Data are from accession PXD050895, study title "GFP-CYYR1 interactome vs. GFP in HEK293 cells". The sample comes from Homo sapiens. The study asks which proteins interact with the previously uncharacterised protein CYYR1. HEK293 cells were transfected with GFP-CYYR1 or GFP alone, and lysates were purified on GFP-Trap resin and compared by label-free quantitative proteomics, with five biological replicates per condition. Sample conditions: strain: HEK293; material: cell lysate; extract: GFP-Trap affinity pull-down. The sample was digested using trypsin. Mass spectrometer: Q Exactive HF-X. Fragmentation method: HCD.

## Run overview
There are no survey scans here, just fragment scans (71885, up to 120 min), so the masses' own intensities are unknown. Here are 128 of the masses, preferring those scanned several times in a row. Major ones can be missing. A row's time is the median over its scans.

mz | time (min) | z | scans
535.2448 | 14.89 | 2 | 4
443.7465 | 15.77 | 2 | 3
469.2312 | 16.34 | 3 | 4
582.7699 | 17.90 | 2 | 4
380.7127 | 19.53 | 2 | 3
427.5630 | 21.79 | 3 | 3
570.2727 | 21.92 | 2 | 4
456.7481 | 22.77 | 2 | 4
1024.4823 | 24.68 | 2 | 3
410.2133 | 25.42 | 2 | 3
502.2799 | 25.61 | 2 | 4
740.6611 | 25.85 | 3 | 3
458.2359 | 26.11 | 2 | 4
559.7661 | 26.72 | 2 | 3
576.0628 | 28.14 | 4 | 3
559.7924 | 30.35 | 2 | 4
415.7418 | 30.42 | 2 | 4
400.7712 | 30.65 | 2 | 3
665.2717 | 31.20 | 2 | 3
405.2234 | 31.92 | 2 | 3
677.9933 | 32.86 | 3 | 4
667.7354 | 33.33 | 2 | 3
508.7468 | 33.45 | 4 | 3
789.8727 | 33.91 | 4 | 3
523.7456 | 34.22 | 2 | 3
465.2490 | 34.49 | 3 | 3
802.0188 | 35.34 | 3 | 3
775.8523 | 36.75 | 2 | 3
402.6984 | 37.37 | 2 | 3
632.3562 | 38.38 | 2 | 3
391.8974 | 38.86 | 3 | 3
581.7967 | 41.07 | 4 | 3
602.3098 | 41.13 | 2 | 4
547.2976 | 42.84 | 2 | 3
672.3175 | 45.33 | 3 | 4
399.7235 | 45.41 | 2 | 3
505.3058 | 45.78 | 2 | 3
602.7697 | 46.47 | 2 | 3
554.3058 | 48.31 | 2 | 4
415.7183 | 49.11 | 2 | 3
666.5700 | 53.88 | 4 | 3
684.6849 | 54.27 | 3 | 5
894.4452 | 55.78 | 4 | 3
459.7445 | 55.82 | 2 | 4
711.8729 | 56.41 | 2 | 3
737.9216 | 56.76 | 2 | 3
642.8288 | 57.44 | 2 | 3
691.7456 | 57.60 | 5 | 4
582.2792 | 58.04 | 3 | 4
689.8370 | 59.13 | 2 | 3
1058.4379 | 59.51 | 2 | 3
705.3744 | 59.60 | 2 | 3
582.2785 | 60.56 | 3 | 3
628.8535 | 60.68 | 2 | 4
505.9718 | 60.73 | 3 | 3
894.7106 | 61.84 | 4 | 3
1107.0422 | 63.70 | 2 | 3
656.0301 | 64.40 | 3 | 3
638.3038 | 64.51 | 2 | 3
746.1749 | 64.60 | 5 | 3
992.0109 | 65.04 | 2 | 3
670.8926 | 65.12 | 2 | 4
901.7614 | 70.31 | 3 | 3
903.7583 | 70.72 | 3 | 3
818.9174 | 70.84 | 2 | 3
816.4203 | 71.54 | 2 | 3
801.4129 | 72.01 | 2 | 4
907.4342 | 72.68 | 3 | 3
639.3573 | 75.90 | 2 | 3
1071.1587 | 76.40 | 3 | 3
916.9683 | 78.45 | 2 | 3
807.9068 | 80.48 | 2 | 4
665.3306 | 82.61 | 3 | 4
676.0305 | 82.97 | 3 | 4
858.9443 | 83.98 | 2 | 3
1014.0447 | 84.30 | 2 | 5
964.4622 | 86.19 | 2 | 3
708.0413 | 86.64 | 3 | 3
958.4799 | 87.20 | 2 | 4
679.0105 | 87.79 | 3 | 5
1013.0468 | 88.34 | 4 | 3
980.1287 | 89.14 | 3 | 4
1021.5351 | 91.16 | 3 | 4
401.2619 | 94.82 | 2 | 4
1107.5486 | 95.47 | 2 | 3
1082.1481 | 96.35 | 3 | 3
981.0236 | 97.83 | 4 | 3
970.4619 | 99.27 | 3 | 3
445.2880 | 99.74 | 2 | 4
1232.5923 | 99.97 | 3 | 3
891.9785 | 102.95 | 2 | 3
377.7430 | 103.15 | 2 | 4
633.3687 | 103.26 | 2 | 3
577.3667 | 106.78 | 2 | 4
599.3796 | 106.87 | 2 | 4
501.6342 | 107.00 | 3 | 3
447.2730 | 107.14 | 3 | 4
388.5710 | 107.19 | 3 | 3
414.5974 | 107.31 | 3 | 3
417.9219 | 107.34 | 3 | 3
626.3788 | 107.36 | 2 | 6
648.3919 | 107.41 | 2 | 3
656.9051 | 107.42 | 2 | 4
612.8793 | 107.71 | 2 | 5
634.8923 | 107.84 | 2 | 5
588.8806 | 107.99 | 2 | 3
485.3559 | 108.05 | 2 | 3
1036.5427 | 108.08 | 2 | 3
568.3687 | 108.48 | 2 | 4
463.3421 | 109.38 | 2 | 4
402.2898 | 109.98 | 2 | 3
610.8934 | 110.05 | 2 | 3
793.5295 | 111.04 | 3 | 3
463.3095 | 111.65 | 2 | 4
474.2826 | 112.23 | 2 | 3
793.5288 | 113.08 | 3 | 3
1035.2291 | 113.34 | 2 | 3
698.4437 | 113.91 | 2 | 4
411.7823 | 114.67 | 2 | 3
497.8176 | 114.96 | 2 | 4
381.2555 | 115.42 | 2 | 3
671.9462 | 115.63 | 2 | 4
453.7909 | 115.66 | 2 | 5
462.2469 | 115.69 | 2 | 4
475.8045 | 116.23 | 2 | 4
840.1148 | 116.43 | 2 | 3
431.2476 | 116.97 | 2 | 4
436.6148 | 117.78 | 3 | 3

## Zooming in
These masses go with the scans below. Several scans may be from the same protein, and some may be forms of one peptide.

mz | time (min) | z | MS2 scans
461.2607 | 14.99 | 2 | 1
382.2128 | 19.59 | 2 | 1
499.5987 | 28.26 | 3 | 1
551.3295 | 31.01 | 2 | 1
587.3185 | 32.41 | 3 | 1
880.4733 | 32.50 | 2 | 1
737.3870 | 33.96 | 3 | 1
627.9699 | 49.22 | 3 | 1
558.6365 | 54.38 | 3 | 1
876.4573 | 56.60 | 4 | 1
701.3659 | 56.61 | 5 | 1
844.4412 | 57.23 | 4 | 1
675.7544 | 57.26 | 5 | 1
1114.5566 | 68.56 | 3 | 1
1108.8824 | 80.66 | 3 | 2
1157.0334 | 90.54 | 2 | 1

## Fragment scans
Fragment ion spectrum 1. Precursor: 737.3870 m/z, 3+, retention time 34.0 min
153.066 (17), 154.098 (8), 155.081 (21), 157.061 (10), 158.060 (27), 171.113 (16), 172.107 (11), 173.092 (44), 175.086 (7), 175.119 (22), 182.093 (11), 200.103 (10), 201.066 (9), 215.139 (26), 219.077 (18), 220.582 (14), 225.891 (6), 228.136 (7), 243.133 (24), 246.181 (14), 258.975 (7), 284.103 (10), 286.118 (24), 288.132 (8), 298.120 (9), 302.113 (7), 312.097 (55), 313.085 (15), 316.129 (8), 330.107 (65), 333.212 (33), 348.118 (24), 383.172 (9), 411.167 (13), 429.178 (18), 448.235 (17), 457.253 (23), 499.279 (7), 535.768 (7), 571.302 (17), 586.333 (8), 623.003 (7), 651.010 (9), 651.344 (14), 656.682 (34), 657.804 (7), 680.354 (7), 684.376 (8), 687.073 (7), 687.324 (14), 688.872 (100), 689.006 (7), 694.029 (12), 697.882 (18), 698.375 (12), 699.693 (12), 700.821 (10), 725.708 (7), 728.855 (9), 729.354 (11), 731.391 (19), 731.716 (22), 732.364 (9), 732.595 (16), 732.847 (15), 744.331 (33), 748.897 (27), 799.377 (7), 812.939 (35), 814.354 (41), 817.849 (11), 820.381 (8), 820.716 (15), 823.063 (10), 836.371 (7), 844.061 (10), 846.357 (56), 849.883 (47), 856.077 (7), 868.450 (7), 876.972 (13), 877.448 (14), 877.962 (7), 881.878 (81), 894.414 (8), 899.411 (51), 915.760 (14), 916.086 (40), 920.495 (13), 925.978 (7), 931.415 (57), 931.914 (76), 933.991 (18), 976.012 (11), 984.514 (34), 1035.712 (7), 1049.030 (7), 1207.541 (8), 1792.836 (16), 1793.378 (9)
Peak assignments: 175.119 = y1; 499.279 = y8^2+; 684.376 = y11^2+; 748.897 = y12^2+; 812.939 = y13^2+; 876.972 = y14^2+; 933.991 = y15^2+; 984.514 = y16^2+; 656.682 = y16^3+; 1049.030 = y17^2+; 699.693 = y17^3+; 243.133 = b2; 868.450 = y14-NH3^2+; 976.012 = y16-NH3^2+; 215.139 = a2; 731.391 = prec-H2O^3+; 731.716 = prec-NH3^3+
ID: LETNQKEQIESLTEVHRR (0.90)

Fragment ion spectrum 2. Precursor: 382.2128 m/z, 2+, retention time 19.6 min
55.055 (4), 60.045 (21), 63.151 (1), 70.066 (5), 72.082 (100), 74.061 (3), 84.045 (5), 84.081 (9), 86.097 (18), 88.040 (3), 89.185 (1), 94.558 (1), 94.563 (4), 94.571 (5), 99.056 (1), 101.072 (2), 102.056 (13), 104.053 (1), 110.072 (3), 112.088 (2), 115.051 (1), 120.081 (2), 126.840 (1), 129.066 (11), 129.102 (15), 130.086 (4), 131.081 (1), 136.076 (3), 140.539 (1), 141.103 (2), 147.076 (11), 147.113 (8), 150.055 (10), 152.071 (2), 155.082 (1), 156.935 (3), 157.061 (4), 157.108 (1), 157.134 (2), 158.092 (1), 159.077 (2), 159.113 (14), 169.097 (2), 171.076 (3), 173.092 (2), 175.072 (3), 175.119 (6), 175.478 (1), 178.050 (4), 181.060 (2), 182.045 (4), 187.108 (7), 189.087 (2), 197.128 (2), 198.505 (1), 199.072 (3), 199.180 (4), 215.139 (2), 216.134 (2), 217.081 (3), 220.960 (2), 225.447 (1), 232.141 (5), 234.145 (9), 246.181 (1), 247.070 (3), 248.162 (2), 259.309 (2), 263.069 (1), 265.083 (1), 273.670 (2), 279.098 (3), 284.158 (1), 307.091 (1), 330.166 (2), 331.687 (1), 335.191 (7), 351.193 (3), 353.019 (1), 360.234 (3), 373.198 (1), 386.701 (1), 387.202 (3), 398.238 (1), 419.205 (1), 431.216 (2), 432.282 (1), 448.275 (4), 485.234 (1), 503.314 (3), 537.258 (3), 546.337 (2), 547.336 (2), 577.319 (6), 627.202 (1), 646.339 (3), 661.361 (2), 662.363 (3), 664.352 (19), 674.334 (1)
Peak assignments: 147.113 = y1; 234.145 = y2; 335.191 = y3; 448.275 = y4; 577.319 = y5; 664.352 = y6; 187.108 = b2; 129.102 = y1-H2O; 130.086 = y1-NH3; 216.134 = y2-H2O; 646.339 = y6-H2O; 169.097 = b2-H2O; 159.113 = a2; 171.076 = TS-H2O internal; 189.087 = TS internal; 197.128 = LT-H2O internal; 199.072 = SE-H2O internal; 215.139 = LT internal; 217.081 = SE internal; 330.166 = SEL internal; 431.216 = SELT internal; 60.045 = S immonium; 72.082 = V immonium; 74.061 = T immonium; 84.045 = E-H2O immonium; 84.081 = K-NH3 immonium; 86.097 = L/I immonium; 102.056 = E immonium
ID: VSELTSK (0.99)

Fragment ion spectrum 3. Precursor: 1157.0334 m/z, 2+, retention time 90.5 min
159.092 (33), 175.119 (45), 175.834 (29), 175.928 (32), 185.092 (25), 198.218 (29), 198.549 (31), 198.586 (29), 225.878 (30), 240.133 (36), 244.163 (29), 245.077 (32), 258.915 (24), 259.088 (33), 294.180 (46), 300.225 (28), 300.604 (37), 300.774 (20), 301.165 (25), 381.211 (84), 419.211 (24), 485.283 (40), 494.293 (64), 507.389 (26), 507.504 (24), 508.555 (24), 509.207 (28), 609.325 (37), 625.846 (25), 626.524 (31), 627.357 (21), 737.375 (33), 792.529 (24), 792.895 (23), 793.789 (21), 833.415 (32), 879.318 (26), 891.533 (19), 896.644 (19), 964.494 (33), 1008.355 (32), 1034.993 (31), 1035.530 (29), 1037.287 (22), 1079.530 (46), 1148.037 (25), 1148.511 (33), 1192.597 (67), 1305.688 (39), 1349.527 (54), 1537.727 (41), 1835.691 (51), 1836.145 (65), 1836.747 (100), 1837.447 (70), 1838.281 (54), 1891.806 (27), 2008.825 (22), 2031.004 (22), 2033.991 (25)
Peak assignments: 294.180 = y2; 381.211 = y3; 494.293 = y4; 609.325 = y5; 737.375 = y6; 964.494 = y8; 1079.530 = y9; 1192.597 = y10; 1305.688 = y11; 1537.727 = y13; 833.415 = y14^2+; 879.318 = b7; 1008.355 = b8; 1349.527 = b11; 1148.037 = prec-H2O^2+; 1148.511 = prec-NH3^2+
ID: [Gln->pyro-Glu]-QYDEEKCELLDQVQDLSFK (0.99)

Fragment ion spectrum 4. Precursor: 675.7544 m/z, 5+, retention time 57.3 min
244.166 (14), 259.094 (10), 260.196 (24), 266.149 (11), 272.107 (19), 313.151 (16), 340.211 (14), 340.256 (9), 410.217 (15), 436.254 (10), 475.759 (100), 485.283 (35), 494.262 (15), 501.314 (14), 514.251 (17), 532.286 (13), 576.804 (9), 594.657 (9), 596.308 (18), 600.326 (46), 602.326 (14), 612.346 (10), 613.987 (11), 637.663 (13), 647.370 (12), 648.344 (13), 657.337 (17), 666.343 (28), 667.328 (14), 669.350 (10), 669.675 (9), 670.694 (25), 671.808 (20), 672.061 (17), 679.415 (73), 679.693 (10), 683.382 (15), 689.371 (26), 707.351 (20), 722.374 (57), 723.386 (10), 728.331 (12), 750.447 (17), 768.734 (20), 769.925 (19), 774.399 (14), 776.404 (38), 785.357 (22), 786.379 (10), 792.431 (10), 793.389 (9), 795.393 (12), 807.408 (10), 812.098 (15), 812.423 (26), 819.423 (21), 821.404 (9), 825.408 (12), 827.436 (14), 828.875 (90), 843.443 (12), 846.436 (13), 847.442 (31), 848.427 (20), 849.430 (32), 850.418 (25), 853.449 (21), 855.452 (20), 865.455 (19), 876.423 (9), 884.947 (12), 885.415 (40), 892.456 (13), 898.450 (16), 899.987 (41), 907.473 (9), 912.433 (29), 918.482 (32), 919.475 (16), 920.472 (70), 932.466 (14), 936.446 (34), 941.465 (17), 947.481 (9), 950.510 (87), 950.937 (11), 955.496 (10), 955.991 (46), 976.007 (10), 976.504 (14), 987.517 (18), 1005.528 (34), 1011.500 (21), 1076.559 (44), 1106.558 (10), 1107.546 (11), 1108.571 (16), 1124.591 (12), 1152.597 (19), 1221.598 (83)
Peak assignments: 260.196 = y2; 907.473 = y15^2+; 976.007 = y16^2+; 774.399 = y19^3+; 812.098 = y20^3+; 612.346 = b5; 683.382 = b6; 812.423 = b7; 941.465 = b8; 657.337 = y11-NH3^2+; 1152.597 = y19-NH3^2+; 795.393 = b7-NH3; 976.504 = y16^2+ iso1
ID: KLNQQAEELQEIHEIQLQEKEQEVAELK (0.90)

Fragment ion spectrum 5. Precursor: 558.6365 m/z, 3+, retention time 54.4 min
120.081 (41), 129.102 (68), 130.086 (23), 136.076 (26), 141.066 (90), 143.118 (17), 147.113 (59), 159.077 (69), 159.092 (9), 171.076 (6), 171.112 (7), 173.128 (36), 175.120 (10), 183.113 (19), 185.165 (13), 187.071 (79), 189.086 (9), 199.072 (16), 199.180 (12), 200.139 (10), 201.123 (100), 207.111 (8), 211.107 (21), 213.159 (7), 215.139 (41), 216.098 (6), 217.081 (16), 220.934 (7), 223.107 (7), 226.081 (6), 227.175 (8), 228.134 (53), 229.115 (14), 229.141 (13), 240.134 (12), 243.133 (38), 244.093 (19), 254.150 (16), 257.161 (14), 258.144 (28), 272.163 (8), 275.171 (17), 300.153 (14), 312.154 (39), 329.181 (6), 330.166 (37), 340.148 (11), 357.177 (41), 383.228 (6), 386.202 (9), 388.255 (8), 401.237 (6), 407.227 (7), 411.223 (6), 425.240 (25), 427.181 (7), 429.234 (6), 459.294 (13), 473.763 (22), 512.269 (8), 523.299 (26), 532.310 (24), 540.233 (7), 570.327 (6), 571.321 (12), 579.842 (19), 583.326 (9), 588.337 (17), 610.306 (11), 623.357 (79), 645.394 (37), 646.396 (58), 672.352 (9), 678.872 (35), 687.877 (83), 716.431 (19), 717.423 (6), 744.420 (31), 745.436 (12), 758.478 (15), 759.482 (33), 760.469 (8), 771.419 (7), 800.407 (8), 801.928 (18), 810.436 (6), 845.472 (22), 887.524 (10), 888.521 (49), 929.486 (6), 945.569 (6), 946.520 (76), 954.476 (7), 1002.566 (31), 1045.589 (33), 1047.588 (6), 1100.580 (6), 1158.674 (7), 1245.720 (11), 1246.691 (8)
Peak assignments: 147.113 = y1; 275.171 = y2; 388.255 = y3; 459.294 = y4; 588.337 = y5; 716.431 = y6; 845.472 = y7; 946.520 = y8; 473.763 = y8^2+; 1045.589 = y9; 523.299 = y9^2+; 1158.674 = y10; 579.842 = y10^2+; 623.357 = y11^2+; 687.877 = y12^2+; 744.420 = y13^2+; 801.928 = y14^2+; 187.071 = b2; 300.153 = b3; 129.102 = y1-H2O; 130.086 = y1-NH3; 257.161 = y2-H2O; 258.144 = y2-NH3; 570.327 = y5-H2O; 929.486 = y8-NH3; 571.321 = y10-NH3^2+; 678.872 = y12-H2O^2+; 159.077 = a2; 272.163 = a3; 312.154 = IES-H2O internal; 329.181 = KEA internal; 330.166 = IES internal; 401.237 = SLVT internal; 429.234 = ESLV internal
ID: ADIESLVTEKEALQK (0.99)
Probable co-eluting peptide: INEILSNALK, charge 2, m/z 557.83; its peaks: 228.134 = b2; 357.177 = b3; 532.310 = y5; 645.394 = y6; 758.478 = y7; 887.524 = y8

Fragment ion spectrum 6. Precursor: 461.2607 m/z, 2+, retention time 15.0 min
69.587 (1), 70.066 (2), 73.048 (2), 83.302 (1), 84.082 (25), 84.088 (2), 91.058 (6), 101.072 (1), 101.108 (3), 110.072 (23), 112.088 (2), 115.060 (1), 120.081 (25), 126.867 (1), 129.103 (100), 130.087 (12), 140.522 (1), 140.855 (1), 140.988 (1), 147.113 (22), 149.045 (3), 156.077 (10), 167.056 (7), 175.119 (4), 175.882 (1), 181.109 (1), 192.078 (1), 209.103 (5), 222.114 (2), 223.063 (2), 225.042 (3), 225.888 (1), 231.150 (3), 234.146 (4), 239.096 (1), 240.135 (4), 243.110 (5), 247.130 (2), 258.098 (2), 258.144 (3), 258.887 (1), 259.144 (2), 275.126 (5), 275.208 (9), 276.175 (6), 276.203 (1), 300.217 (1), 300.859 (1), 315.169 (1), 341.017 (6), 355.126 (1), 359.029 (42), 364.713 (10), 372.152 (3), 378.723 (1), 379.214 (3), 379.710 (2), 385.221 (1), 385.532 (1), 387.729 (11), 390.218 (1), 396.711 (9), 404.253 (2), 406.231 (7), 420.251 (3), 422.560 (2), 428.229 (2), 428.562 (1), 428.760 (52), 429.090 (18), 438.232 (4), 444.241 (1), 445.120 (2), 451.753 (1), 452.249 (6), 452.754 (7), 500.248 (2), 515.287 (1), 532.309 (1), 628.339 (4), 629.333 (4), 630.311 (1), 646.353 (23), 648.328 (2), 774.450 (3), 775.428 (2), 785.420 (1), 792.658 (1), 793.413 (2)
Peak assignments: 147.113 = y1; 275.208 = y2; 404.253 = y3; 532.309 = y4; 646.353 = y5; 774.450 = y6; 387.729 = y6^2+; 276.175 = b2; 390.218 = b3; 129.103 = y1-H2O; 130.087 = y1-NH3; 515.287 = y4-NH3; 258.144 = y4-NH3^2+; 628.339 = y5-H2O; 629.333 = y5-NH3; 315.169 = y5-NH3^2+; 378.723 = y6-H2O^2+; 379.214 = y6-NH3^2+; 259.144 = b2-NH3; 452.754 = prec-NH3^2+; 372.152 = NQE internal; 500.248 = KNQE internal; 84.082 = K-NH3 immonium; 101.072 = Q immonium; 101.108 = K immonium; 120.081 = F immonium
ID: FKNQEKK (0.95)

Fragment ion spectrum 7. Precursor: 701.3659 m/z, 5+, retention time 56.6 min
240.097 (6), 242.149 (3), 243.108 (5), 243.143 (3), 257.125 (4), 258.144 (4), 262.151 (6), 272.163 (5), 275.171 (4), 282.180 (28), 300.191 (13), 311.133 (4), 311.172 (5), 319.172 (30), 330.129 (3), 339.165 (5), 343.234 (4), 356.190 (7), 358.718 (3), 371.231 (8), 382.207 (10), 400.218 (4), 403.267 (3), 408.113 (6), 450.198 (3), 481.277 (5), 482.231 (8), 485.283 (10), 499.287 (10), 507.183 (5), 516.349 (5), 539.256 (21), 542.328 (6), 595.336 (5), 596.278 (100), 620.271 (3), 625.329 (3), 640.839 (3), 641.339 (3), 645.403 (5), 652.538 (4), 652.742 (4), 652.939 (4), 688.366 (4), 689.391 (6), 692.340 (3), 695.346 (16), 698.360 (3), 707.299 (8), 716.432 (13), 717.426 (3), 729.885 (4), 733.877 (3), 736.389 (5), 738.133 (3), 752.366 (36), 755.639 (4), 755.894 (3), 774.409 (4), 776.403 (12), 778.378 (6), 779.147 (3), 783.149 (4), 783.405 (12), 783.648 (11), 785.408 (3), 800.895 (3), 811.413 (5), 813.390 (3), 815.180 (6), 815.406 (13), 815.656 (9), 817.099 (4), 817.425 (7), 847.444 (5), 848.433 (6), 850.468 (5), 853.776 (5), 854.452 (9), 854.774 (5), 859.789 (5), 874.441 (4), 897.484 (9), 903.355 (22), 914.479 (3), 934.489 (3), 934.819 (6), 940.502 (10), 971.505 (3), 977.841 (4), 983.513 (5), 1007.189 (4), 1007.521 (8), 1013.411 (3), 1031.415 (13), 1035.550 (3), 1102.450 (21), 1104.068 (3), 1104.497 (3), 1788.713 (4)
Peak assignments: 275.171 = y2; 403.267 = y3; 516.349 = y4; 645.403 = y5; 716.432 = y6; 358.718 = y6^2+; 729.885 = y12^2+; 850.468 = y14^2+; 914.479 = y15^2+; 1035.550 = y17^2+; 1104.068 = y18^2+; 736.389 = y18^3+; 817.099 = y20^3+; 859.789 = y21^3+; 897.484 = y22^3+; 940.502 = y23^3+; 983.513 = y24^3+; 1007.189 = y25^3+; 356.190 = b3; 853.776 = b21^3+; 258.144 = y2-NH3; 785.408 = y13-NH3^2+; 339.165 = b3-NH3; 1007.521 = y25^3+ iso1
ID: LNQQAEELQEIHEIQLQEKEQEVAELKQK (0.99)

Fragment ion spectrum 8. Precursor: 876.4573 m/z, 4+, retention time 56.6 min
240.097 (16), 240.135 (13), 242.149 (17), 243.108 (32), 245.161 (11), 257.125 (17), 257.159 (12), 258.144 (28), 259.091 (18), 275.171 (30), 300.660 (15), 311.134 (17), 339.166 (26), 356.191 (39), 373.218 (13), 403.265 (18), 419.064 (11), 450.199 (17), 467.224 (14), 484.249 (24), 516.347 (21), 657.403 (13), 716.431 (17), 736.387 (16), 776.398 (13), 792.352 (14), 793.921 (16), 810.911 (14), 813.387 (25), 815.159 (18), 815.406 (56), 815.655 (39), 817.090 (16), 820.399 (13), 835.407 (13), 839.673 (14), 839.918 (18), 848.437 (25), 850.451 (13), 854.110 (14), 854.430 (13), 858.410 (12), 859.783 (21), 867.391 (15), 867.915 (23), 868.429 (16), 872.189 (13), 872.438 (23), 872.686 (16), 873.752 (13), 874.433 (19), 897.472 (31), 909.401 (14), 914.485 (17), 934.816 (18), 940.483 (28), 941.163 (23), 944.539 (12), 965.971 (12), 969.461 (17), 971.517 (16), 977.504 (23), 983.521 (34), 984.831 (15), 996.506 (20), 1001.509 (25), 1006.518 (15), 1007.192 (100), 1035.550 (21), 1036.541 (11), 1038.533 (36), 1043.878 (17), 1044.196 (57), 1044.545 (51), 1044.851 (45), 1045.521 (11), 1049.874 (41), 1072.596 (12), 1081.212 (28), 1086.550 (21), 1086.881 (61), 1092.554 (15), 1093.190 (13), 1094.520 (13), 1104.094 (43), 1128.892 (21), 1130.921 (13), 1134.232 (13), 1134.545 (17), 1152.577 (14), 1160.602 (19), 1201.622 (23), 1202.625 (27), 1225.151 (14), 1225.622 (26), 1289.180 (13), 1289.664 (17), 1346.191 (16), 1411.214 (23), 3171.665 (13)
Same neutral mass as scan 7, in a different charge state and at about the same time. The peaks in common include that scan's y17^2+, y18^3+, y20^3+, y21^3+, y22^3+, y23^3+, y24^3+ and y25^3+.
Peak assignments: 275.171 = y2; 403.265 = y3; 516.347 = y4; 716.431 = y6; 944.539 = y8; 1072.596 = y9; 1201.622 = y10; 793.921 = y13^2+; 850.451 = y14^2+; 914.485 = y15^2+; 1035.550 = y17^2+; 1104.094 = y18^2+; 736.387 = y18^3+; 1225.151 = y20^2+; 817.090 = y20^3+; 1289.180 = y21^2+; 859.783 = y21^3+; 897.472 = y22^3+; 940.483 = y23^3+; 983.521 = y24^3+; 1007.192 = y25^3+; 1049.874 = y26^3+; 1092.554 = y27^3+; 356.191 = b3; 484.249 = b4; 813.387 = b7; 996.506 = b25^3+; 257.159 = y2-H2O; 258.144 = y2-NH3; 339.166 = b3-NH3; 467.224 = b4-NH3; 872.189 = prec-NH3^4+; 872.438 = prec-NH3^4+ iso1; 872.686 = prec-NH3^4+ iso2; 1202.625 = y10 iso1
ID: LNQQAEELQEIHEIQLQEKEQEVAELKQK (0.99)

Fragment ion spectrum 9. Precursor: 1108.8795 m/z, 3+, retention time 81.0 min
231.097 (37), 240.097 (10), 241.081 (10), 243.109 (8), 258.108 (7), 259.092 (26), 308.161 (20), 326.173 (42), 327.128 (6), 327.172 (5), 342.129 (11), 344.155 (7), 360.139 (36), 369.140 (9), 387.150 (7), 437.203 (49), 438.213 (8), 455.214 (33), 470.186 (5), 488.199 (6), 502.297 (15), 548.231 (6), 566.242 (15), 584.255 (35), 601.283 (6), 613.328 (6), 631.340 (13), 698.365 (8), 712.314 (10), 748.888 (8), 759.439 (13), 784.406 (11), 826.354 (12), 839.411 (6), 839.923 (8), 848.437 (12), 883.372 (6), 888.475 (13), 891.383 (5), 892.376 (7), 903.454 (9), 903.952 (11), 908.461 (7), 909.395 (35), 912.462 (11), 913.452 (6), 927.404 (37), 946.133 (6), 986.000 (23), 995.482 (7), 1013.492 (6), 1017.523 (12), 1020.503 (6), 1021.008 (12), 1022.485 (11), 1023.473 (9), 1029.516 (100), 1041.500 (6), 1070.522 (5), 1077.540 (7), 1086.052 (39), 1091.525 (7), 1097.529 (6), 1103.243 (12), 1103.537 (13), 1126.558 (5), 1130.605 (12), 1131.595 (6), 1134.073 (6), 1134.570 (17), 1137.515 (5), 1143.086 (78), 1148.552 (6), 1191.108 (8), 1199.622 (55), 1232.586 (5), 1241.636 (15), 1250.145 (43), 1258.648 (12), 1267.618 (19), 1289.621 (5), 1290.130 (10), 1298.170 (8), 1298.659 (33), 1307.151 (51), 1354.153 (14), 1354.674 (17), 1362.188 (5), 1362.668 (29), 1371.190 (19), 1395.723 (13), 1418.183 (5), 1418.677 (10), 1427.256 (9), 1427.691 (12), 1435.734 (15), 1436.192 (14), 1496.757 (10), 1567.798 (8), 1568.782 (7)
Peak assignments: 502.297 = y4; 631.340 = y5; 759.439 = y6; 888.475 = y7; 1017.523 = y8; 1130.605 = y9; 1258.648 = y10; 1395.723 = y11; 698.365 = y11^2+; 1496.757 = y12; 748.888 = y12^2+; 1567.798 = y13; 784.406 = y13^2+; 848.437 = y14^2+; 912.462 = y15^2+; 986.000 = y16^2+; 1029.516 = y17^2+; 1086.052 = y18^2+; 1143.086 = y19^2+; 1199.622 = y20^2+; 1250.145 = y21^2+; 1307.151 = y22^2+; 1371.190 = y23^2+; 326.173 = b3; 455.214 = b4; 584.255 = b5; 712.314 = b6; 826.354 = b7; 927.404 = b8; 1267.618 = b11; 613.328 = y5-H2O; 1241.636 = y10-NH3; 839.923 = y14-NH3^2+; 903.454 = y15-H2O^2+; 903.952 = y15-NH3^2+; 1020.503 = y17-H2O^2+; 1021.008 = y17-NH3^2+; 1077.540 = y18-NH3^2+; 1134.073 = y19-H2O^2+; 1134.570 = y19-NH3^2+; 1191.108 = y20-NH3^2+; 1298.170 = y22-H2O^2+; 1298.659 = y22-NH3^2+; 1362.188 = y23-H2O^2+; 1362.668 = y23-NH3^2+; 308.161 = b3-H2O; 437.203 = b4-H2O; 566.242 = b5-H2O; 909.395 = b8-H2O; 1022.485 = b9-H2O; 1023.473 = b9-NH3; 1137.515 = b10-NH3; 231.097 = TE internal; 240.097 = EQ-H2O internal; 241.081 = EE-H2O internal; 243.109 = QN internal; 258.108 = EQ internal; 259.092 = EE internal; 342.129 = TEE-H2O internal; 344.155 = QNT internal; 360.139 = TEE internal; 369.140 = EEQ-H2O internal; 387.150 = EEQ internal; 488.199 = TEEQ internal
ID: [Gln->pyro-Glu]-QLTEEQNTLNISFQQATHQLEEKENQIK (0.99)

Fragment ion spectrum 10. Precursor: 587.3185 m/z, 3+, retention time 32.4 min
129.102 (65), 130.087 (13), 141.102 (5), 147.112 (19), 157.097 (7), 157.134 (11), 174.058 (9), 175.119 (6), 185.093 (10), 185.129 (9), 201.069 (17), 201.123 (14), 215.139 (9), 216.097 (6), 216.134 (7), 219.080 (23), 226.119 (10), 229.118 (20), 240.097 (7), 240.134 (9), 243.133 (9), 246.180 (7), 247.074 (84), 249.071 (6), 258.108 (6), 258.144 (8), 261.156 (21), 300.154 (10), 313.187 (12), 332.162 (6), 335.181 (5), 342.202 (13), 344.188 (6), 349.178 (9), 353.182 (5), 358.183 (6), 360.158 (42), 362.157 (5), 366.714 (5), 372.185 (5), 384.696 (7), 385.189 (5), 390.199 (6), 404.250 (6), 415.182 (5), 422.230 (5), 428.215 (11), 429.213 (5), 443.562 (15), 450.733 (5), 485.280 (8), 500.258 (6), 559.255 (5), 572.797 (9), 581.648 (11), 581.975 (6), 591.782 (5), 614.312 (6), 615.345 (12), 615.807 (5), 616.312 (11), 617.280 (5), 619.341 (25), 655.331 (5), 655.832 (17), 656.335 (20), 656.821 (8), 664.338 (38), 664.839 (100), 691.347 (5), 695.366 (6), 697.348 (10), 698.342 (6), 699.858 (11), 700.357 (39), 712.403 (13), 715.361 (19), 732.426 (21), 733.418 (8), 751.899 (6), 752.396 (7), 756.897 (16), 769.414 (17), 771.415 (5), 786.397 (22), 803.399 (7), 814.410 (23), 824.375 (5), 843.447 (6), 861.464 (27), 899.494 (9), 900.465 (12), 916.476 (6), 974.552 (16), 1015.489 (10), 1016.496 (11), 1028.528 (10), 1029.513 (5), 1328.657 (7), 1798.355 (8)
Peak assignments: 147.112 = y1; 404.250 = y3; 619.341 = y5; 732.426 = y6; 366.714 = y6^2+; 861.464 = y7; 974.552 = y8; 695.366 = y12^2+; 751.899 = y13^2+; 258.144 = b2; 614.312 = b5; 715.361 = b6; 358.183 = b6^2+; 786.397 = b7; 899.494 = b8; 1028.528 = b9; 129.102 = y1-H2O; 130.087 = y1-NH3; 843.447 = y7-H2O; 422.230 = y7-H2O^2+; 240.134 = b2-H2O; 697.348 = b6-H2O; 698.342 = b6-NH3; 349.178 = b6-H2O^2+; 384.696 = b7-H2O^2+; 385.189 = b7-NH3^2+; 581.648 = prec-NH3^3+; 752.396 = y13^2+ iso1
ID: KELENTALELSQKEK (0.99)
Probable co-eluting peptide: MDLAPSKDMGPPKENK, charge 3, m/z 586.62; its peaks: 247.074 = b2; 261.156 = y2; 360.158 = b3; 390.199 = y3; 615.345 = y5; 769.414 = y7; 1015.489 = y9

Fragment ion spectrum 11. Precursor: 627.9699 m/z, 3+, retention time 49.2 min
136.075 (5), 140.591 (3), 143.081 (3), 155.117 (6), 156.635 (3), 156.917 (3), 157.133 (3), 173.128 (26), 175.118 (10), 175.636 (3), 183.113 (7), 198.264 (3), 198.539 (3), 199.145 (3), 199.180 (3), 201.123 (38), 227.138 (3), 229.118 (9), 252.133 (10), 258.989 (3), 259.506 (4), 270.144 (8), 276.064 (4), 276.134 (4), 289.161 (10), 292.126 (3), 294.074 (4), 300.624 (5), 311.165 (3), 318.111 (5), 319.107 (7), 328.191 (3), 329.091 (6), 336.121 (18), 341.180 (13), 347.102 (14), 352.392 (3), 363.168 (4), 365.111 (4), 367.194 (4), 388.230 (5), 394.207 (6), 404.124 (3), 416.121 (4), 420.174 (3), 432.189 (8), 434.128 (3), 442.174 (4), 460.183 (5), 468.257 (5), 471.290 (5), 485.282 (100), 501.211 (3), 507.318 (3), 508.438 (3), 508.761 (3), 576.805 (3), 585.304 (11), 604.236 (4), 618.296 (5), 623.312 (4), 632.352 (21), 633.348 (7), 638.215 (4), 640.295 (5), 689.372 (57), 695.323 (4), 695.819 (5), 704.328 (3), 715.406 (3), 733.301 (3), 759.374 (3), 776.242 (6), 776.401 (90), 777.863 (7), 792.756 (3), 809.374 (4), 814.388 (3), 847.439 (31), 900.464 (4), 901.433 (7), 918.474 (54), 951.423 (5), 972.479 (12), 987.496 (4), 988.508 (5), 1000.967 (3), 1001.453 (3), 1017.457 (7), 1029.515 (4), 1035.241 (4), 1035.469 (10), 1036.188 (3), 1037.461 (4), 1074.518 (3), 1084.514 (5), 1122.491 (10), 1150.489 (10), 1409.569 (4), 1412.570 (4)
Peak assignments: 901.433 = y8; 1029.515 = y9; 640.295 = y11^2+; 704.328 = y12^2+; 777.863 = y13^2+; 229.118 = b2; 328.191 = b3; 695.323 = y12-H2O^2+; 695.819 = y12-NH3^2+; 585.304 = b5-H2O; 1122.491 = b10-NH3; 809.374 = b14-NH3^2+; 201.123 = a2; 136.075 = Y immonium
ID: LDVFQSYQSATHEQTK (0.90)

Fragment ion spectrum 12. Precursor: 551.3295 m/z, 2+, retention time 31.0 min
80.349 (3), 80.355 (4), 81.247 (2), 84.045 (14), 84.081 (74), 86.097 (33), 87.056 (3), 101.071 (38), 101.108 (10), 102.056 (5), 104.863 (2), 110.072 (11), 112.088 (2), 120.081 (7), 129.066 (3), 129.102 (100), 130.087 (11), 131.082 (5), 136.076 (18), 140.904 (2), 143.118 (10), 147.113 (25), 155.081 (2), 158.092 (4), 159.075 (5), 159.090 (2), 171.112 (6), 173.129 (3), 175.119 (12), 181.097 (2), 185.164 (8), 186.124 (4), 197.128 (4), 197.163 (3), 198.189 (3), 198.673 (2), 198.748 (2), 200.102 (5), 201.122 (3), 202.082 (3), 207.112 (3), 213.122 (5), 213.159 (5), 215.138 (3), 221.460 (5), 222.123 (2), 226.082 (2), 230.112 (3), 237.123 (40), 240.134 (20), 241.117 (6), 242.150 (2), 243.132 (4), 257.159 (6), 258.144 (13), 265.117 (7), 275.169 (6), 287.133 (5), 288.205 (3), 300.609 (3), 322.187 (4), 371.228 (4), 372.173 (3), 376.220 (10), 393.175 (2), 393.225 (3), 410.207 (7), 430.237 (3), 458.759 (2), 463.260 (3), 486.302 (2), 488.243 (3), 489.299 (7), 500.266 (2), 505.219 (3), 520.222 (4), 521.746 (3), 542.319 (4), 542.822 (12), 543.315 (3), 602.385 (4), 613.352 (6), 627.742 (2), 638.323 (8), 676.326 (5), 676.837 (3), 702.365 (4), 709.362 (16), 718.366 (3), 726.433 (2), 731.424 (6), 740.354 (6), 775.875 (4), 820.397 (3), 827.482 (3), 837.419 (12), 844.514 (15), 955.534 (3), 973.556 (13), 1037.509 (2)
Peak assignments: 147.113 = y1; 275.169 = y2; 376.220 = y3; 489.299 = y4; 602.385 = y5; 731.424 = y6; 844.514 = y7; 973.556 = y8; 258.144 = b2; 371.228 = b3; 500.266 = b4; 613.352 = b5; 726.433 = b6; 827.482 = b7; 955.534 = b8; 129.102 = y1-H2O; 130.087 = y1-NH3; 257.159 = y2-H2O; 240.134 = b2-H2O; 241.117 = b2-NH3; 101.108 = a1; 542.319 = prec-H2O^2+; 542.822 = prec-NH3^2+; 372.173 = EIE internal; 84.045 = E-H2O immonium; 84.081 = K-NH3 immonium; 86.097 = L/I immonium; 101.071 = Q immonium; 102.056 = E immonium
ID: KEIEILTQK (0.99)
Probable co-eluting peptide: TYQASSAAFR, charge 2, m/z 551.27; its peaks: 175.119 = y1; 265.117 = b2; 322.187 = y2; 393.175 = b3; 393.225 = y3; 638.323 = y6; 709.362 = y7; 837.419 = y8

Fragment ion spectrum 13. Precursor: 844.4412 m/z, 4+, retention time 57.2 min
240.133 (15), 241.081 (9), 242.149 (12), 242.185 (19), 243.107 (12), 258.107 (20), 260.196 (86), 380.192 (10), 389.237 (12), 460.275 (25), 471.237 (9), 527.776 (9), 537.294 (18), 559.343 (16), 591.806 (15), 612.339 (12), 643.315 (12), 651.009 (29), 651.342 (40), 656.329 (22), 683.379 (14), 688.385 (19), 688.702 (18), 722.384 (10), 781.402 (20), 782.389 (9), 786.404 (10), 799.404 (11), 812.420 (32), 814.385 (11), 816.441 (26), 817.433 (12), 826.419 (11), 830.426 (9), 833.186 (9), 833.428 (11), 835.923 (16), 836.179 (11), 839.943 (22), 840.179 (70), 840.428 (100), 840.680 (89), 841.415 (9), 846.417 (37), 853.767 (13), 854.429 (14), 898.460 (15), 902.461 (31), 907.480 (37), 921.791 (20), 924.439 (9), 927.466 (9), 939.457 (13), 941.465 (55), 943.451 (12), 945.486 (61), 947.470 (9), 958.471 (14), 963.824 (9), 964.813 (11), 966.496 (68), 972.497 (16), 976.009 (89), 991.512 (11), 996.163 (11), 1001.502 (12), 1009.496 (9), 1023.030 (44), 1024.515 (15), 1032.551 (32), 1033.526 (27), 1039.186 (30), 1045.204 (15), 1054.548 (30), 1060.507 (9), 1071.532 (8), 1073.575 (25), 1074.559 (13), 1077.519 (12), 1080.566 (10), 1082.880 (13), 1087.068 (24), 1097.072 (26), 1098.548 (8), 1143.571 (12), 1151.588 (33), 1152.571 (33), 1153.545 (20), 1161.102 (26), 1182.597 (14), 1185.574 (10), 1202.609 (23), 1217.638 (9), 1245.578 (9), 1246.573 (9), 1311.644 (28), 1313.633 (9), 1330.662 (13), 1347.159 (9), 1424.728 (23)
The same neutral mass as scan 4, at another charge and at about the same time. The peaks in common include scan 4's b5, b6, b7, b8, y2, y15^2+ and y16^2+.
Peak assignments: 260.196 = y2; 389.237 = y3; 460.275 = y4; 559.343 = y5; 688.385 = y6; 816.441 = y7; 945.486 = y8; 1073.575 = y9; 537.294 = y9^2+; 1202.609 = y10; 1330.662 = y11; 722.384 = y12^2+; 786.404 = y13^2+; 907.480 = y15^2+; 976.009 = y16^2+; 651.009 = y16^3+; 1032.551 = y17^2+; 688.702 = y17^3+; 1097.072 = y18^2+; 1161.102 = y19^2+; 1217.638 = y20^2+; 921.791 = y23^3+; 1045.204 = y26^3+; 1082.880 = y27^3+; 242.185 = b2; 612.339 = b5; 683.379 = b6; 812.420 = b7; 941.465 = b8; 471.237 = b8^2+; 1054.548 = b9; 527.776 = b9^2+; 1182.597 = b10; 591.806 = b10^2+; 1311.644 = b11; 656.329 = b11^2+; 1424.728 = b12; 781.402 = b13^2+; 902.461 = b15^2+; 966.496 = b16^2+; 1023.030 = b17^2+; 1087.068 = b18^2+; 1151.588 = b19^2+; 853.767 = b21^3+; 939.457 = b23^3+; 972.497 = b24^3+; 996.163 = b25^3+; 1039.186 = b26^3+; 799.404 = y7-NH3; 927.466 = y8-H2O; 1313.633 = y11-NH3; 898.460 = y15-H2O^2+; 1152.571 = y19-NH3^2+; 924.439 = b8-NH3; 839.943 = prec-H2O^4+; 840.179 = prec-NH3^4+; 242.149 = LQ internal; 243.107 = NQ internal; 258.107 = QE internal; 380.192 = EIH internal; 651.342 = y16^3+ iso1; 840.428 = prec-NH3^4+ iso1; 840.680 = prec-NH3^4+ iso2
ID: KLNQQAEELQEIHEIQLQEKEQEVAELK (0.99)

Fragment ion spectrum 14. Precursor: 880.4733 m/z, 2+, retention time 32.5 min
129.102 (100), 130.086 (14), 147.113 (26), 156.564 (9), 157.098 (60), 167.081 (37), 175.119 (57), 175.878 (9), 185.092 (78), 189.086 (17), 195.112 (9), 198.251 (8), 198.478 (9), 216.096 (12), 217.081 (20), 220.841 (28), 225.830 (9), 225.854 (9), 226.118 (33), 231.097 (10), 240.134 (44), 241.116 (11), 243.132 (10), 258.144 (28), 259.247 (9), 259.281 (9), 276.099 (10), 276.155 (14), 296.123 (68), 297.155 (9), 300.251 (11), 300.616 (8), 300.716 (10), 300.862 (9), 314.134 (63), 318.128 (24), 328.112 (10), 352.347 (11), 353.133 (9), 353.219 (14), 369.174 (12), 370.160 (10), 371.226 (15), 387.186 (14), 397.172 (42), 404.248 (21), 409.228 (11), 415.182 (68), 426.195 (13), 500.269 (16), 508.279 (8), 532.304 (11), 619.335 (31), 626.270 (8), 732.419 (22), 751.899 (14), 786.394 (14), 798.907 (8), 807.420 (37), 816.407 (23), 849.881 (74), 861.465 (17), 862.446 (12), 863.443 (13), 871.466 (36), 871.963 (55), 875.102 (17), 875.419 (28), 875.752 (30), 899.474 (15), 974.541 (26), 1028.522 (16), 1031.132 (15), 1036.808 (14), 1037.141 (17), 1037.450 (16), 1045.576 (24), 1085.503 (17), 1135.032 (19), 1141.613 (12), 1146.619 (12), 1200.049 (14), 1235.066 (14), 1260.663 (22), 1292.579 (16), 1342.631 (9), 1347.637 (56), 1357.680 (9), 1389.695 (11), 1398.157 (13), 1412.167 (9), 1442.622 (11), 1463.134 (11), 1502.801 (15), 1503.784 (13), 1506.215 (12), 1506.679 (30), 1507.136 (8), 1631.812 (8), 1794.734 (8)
The same neutral mass as scan 10, in a different charge state and at about the same time. The peaks in common include scan 10's b9, y1, y3, y5, y6, y7, y8 and y13^2+.
Peak assignments: 147.113 = y1; 276.155 = y2; 404.248 = y3; 532.304 = y4; 619.335 = y5; 732.419 = y6; 861.465 = y7; 974.541 = y8; 1045.576 = y9; 1146.619 = y10; 1260.663 = y11; 1389.695 = y12; 1502.801 = y13; 751.899 = y13^2+; 1631.812 = y14; 816.407 = y14^2+; 258.144 = b2; 371.226 = b3; 500.269 = b4; 786.394 = b7; 899.474 = b8; 1028.522 = b9; 1141.613 = b10; 807.420 = b14^2+; 129.102 = y1-H2O; 130.086 = y1-NH3; 240.134 = b2-H2O; 241.116 = b2-NH3; 353.219 = b3-H2O; 798.907 = b14-NH3^2+; 871.466 = prec-H2O^2+; 871.963 = prec-NH3^2+
ID: KELENTALELSQKEK (0.99)

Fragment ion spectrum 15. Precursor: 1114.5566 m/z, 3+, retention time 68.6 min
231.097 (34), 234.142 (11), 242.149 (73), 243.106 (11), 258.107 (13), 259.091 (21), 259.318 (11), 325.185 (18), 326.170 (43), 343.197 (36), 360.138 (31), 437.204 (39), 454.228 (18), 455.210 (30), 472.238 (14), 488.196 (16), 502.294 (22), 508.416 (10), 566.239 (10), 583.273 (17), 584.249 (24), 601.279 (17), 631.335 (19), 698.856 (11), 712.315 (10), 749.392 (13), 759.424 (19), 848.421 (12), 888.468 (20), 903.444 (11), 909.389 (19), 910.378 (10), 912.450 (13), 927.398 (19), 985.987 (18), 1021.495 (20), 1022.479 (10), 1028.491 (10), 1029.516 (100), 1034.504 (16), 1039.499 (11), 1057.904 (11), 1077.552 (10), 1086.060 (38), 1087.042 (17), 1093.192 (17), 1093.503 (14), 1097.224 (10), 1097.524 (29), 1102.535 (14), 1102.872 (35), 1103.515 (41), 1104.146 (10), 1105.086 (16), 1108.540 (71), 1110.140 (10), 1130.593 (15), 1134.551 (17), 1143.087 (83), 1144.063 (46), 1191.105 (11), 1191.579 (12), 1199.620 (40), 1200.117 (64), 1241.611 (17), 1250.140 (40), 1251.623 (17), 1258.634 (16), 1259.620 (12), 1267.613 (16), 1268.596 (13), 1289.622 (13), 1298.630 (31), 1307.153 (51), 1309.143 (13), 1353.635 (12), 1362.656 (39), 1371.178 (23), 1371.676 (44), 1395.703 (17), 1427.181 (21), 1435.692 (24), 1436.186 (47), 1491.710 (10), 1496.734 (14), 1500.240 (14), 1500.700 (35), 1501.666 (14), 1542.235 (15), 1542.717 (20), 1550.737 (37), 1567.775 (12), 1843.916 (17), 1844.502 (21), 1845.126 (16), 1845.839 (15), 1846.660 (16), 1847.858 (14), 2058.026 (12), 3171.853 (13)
Against scan 9, the neutral mass is about 17.03 Da heavier. The peaks in common include scan 9's y16^2+, y17^2+, y18^2+, y19^2+, y20^2+, y21^2+, y22^2+ and y23^2+. Moved by the same mass: that scan's b3 to 343.197, b4 to 472.238, b5 to 601.279.
Peak assignments: 502.294 = y4; 631.335 = y5; 759.424 = y6; 888.468 = y7; 1130.593 = y9; 1258.634 = y10; 1395.703 = y11; 1496.734 = y12; 1567.775 = y13; 848.421 = y14^2+; 912.450 = y15^2+; 985.987 = y16^2+; 2058.026 = y17; 1029.516 = y17^2+; 1086.060 = y18^2+; 1143.087 = y19^2+; 1199.620 = y20^2+; 1250.140 = y21^2+; 1307.153 = y22^2+; 1371.178 = y23^2+; 1435.692 = y24^2+; 1500.240 = y25^2+; 1550.737 = y26^2+; 242.149 = b2; 343.197 = b3; 472.238 = b4; 601.279 = b5; 1371.676 = b12; 903.444 = y15-H2O^2+; 1077.552 = y18-NH3^2+; 1134.551 = y19-NH3^2+; 1191.105 = y20-NH3^2+; 1241.611 = y21-NH3^2+; 1298.630 = y22-NH3^2+; 1362.656 = y23-NH3^2+; 1427.181 = y24-NH3^2+; 1491.710 = y25-NH3^2+; 1542.235 = y26-NH3^2+; 325.185 = b3-H2O; 326.170 = b3-NH3; 454.228 = b4-H2O; 455.210 = b4-NH3; 583.273 = b5-H2O; 584.249 = b5-NH3; 712.315 = b6-NH3; 927.398 = b8-NH3; 1039.499 = b9-H2O; 1267.613 = b11-NH3; 1353.635 = b12-H2O; 1500.700 = b13-H2O; 1097.524 = b19-H2O^2+; 1108.540 = prec-H2O^3+; 231.097 = TE internal; 243.106 = QN internal; 258.107 = EQ internal; 259.091 = EE internal; 360.138 = TEE internal; 488.196 = TEEQ internal; 1200.117 = y20^2+ iso1; 1436.186 = y24^2+ iso1
ID: QLTEEQNTLNISFQQATHQLEEKENQIK (0.99)

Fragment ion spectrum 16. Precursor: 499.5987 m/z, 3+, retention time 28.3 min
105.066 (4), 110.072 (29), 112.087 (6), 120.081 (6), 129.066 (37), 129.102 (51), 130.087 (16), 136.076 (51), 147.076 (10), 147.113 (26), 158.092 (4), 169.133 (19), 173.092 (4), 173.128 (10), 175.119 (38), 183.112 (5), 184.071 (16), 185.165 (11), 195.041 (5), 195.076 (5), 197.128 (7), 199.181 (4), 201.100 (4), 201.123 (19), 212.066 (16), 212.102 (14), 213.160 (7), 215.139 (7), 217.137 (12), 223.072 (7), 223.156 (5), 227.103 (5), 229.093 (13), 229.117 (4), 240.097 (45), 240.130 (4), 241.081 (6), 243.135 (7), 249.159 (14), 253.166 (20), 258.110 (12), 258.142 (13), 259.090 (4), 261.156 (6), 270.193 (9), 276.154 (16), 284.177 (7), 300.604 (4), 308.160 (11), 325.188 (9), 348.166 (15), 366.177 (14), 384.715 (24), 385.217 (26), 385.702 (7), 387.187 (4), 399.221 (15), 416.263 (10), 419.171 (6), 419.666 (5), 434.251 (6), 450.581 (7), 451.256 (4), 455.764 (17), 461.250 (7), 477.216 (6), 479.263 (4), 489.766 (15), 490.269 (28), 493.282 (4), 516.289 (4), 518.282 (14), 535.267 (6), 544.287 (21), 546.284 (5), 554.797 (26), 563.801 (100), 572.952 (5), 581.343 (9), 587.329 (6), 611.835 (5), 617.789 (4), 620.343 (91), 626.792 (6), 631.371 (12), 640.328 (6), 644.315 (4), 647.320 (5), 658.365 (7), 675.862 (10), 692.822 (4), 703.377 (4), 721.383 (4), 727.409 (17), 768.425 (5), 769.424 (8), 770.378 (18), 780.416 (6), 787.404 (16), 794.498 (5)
Peak assignments: 175.119 = y1; 284.177 = y4^2+; 399.221 = y6^2+; 455.764 = y7^2+; 563.801 = y9^2+; 620.343 = y10^2+; 258.110 = b2; 158.092 = y1-NH3; 451.256 = y3-NH3; 780.416 = y6-NH3; 490.269 = y8-H2O^2+; 554.797 = y9-H2O^2+; 611.835 = y10-NH3^2+; 675.862 = y11-NH3^2+; 240.097 = b2-H2O; 241.081 = b2-NH3; 348.166 = EVH-H2O internal; 366.177 = EVH internal; 110.072 = H immonium; 112.087 = R-NH3 immonium
ID: EQIESLTEVHRR (0.99)

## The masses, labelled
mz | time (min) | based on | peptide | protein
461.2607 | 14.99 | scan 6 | FKNQEKK | GOLGA4
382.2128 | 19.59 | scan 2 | VSELTSK | GOLGA4
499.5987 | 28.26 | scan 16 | EQIESLTEVHRR | GOLGA4
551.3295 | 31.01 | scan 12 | KEIEILTQK | GOLGA4
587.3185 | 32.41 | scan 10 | KELENTALELSQKEK | GOLGA4
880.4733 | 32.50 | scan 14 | KELENTALELSQKEK | GOLGA4
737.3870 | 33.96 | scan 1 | LETNQKEQIESLTEVHRR | GOLGA4
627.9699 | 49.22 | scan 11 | LDVFQSYQSATHEQTK | GOLGA4
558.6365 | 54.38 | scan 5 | ADIESLVTEKEALQK | GOLGA4
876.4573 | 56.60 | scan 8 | LNQQAEELQEIHEIQLQEKEQEVAELKQK | GOLGA4
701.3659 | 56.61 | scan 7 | LNQQAEELQEIHEIQLQEKEQEVAELKQK | GOLGA4
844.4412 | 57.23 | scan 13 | KLNQQAEELQEIHEIQLQEKEQEVAELK | GOLGA4
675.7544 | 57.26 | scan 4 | KLNQQAEELQEIHEIQLQEKEQEVAELK | GOLGA4
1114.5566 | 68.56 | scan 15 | QLTEEQNTLNISFQQATHQLEEKENQIK | GOLGA4
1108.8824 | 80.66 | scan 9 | [Gln->pyro-Glu]-QLTEEQNTLNISFQQATHQLEEKENQIK | GOLGA4
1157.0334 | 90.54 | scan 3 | [Gln->pyro-Glu]-QYDEEKCELLDQVQDLSFK | GOLGA4

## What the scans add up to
- Scans 1, 2, 3, 4, 5, 6, 7, 8, 9, 10, 11, 12, 13, 14, 15 and 16: 12 peptides of Golgin subfamily A member 4 (GOLGA4, Q13439). These scans cover residues 800-815, 922-930, 949-955, 983-997, 1021-1038, 1050-1079, 1171-1177, 1280-1307, 1311-1325 and 1402-1420 of its 2230 residues.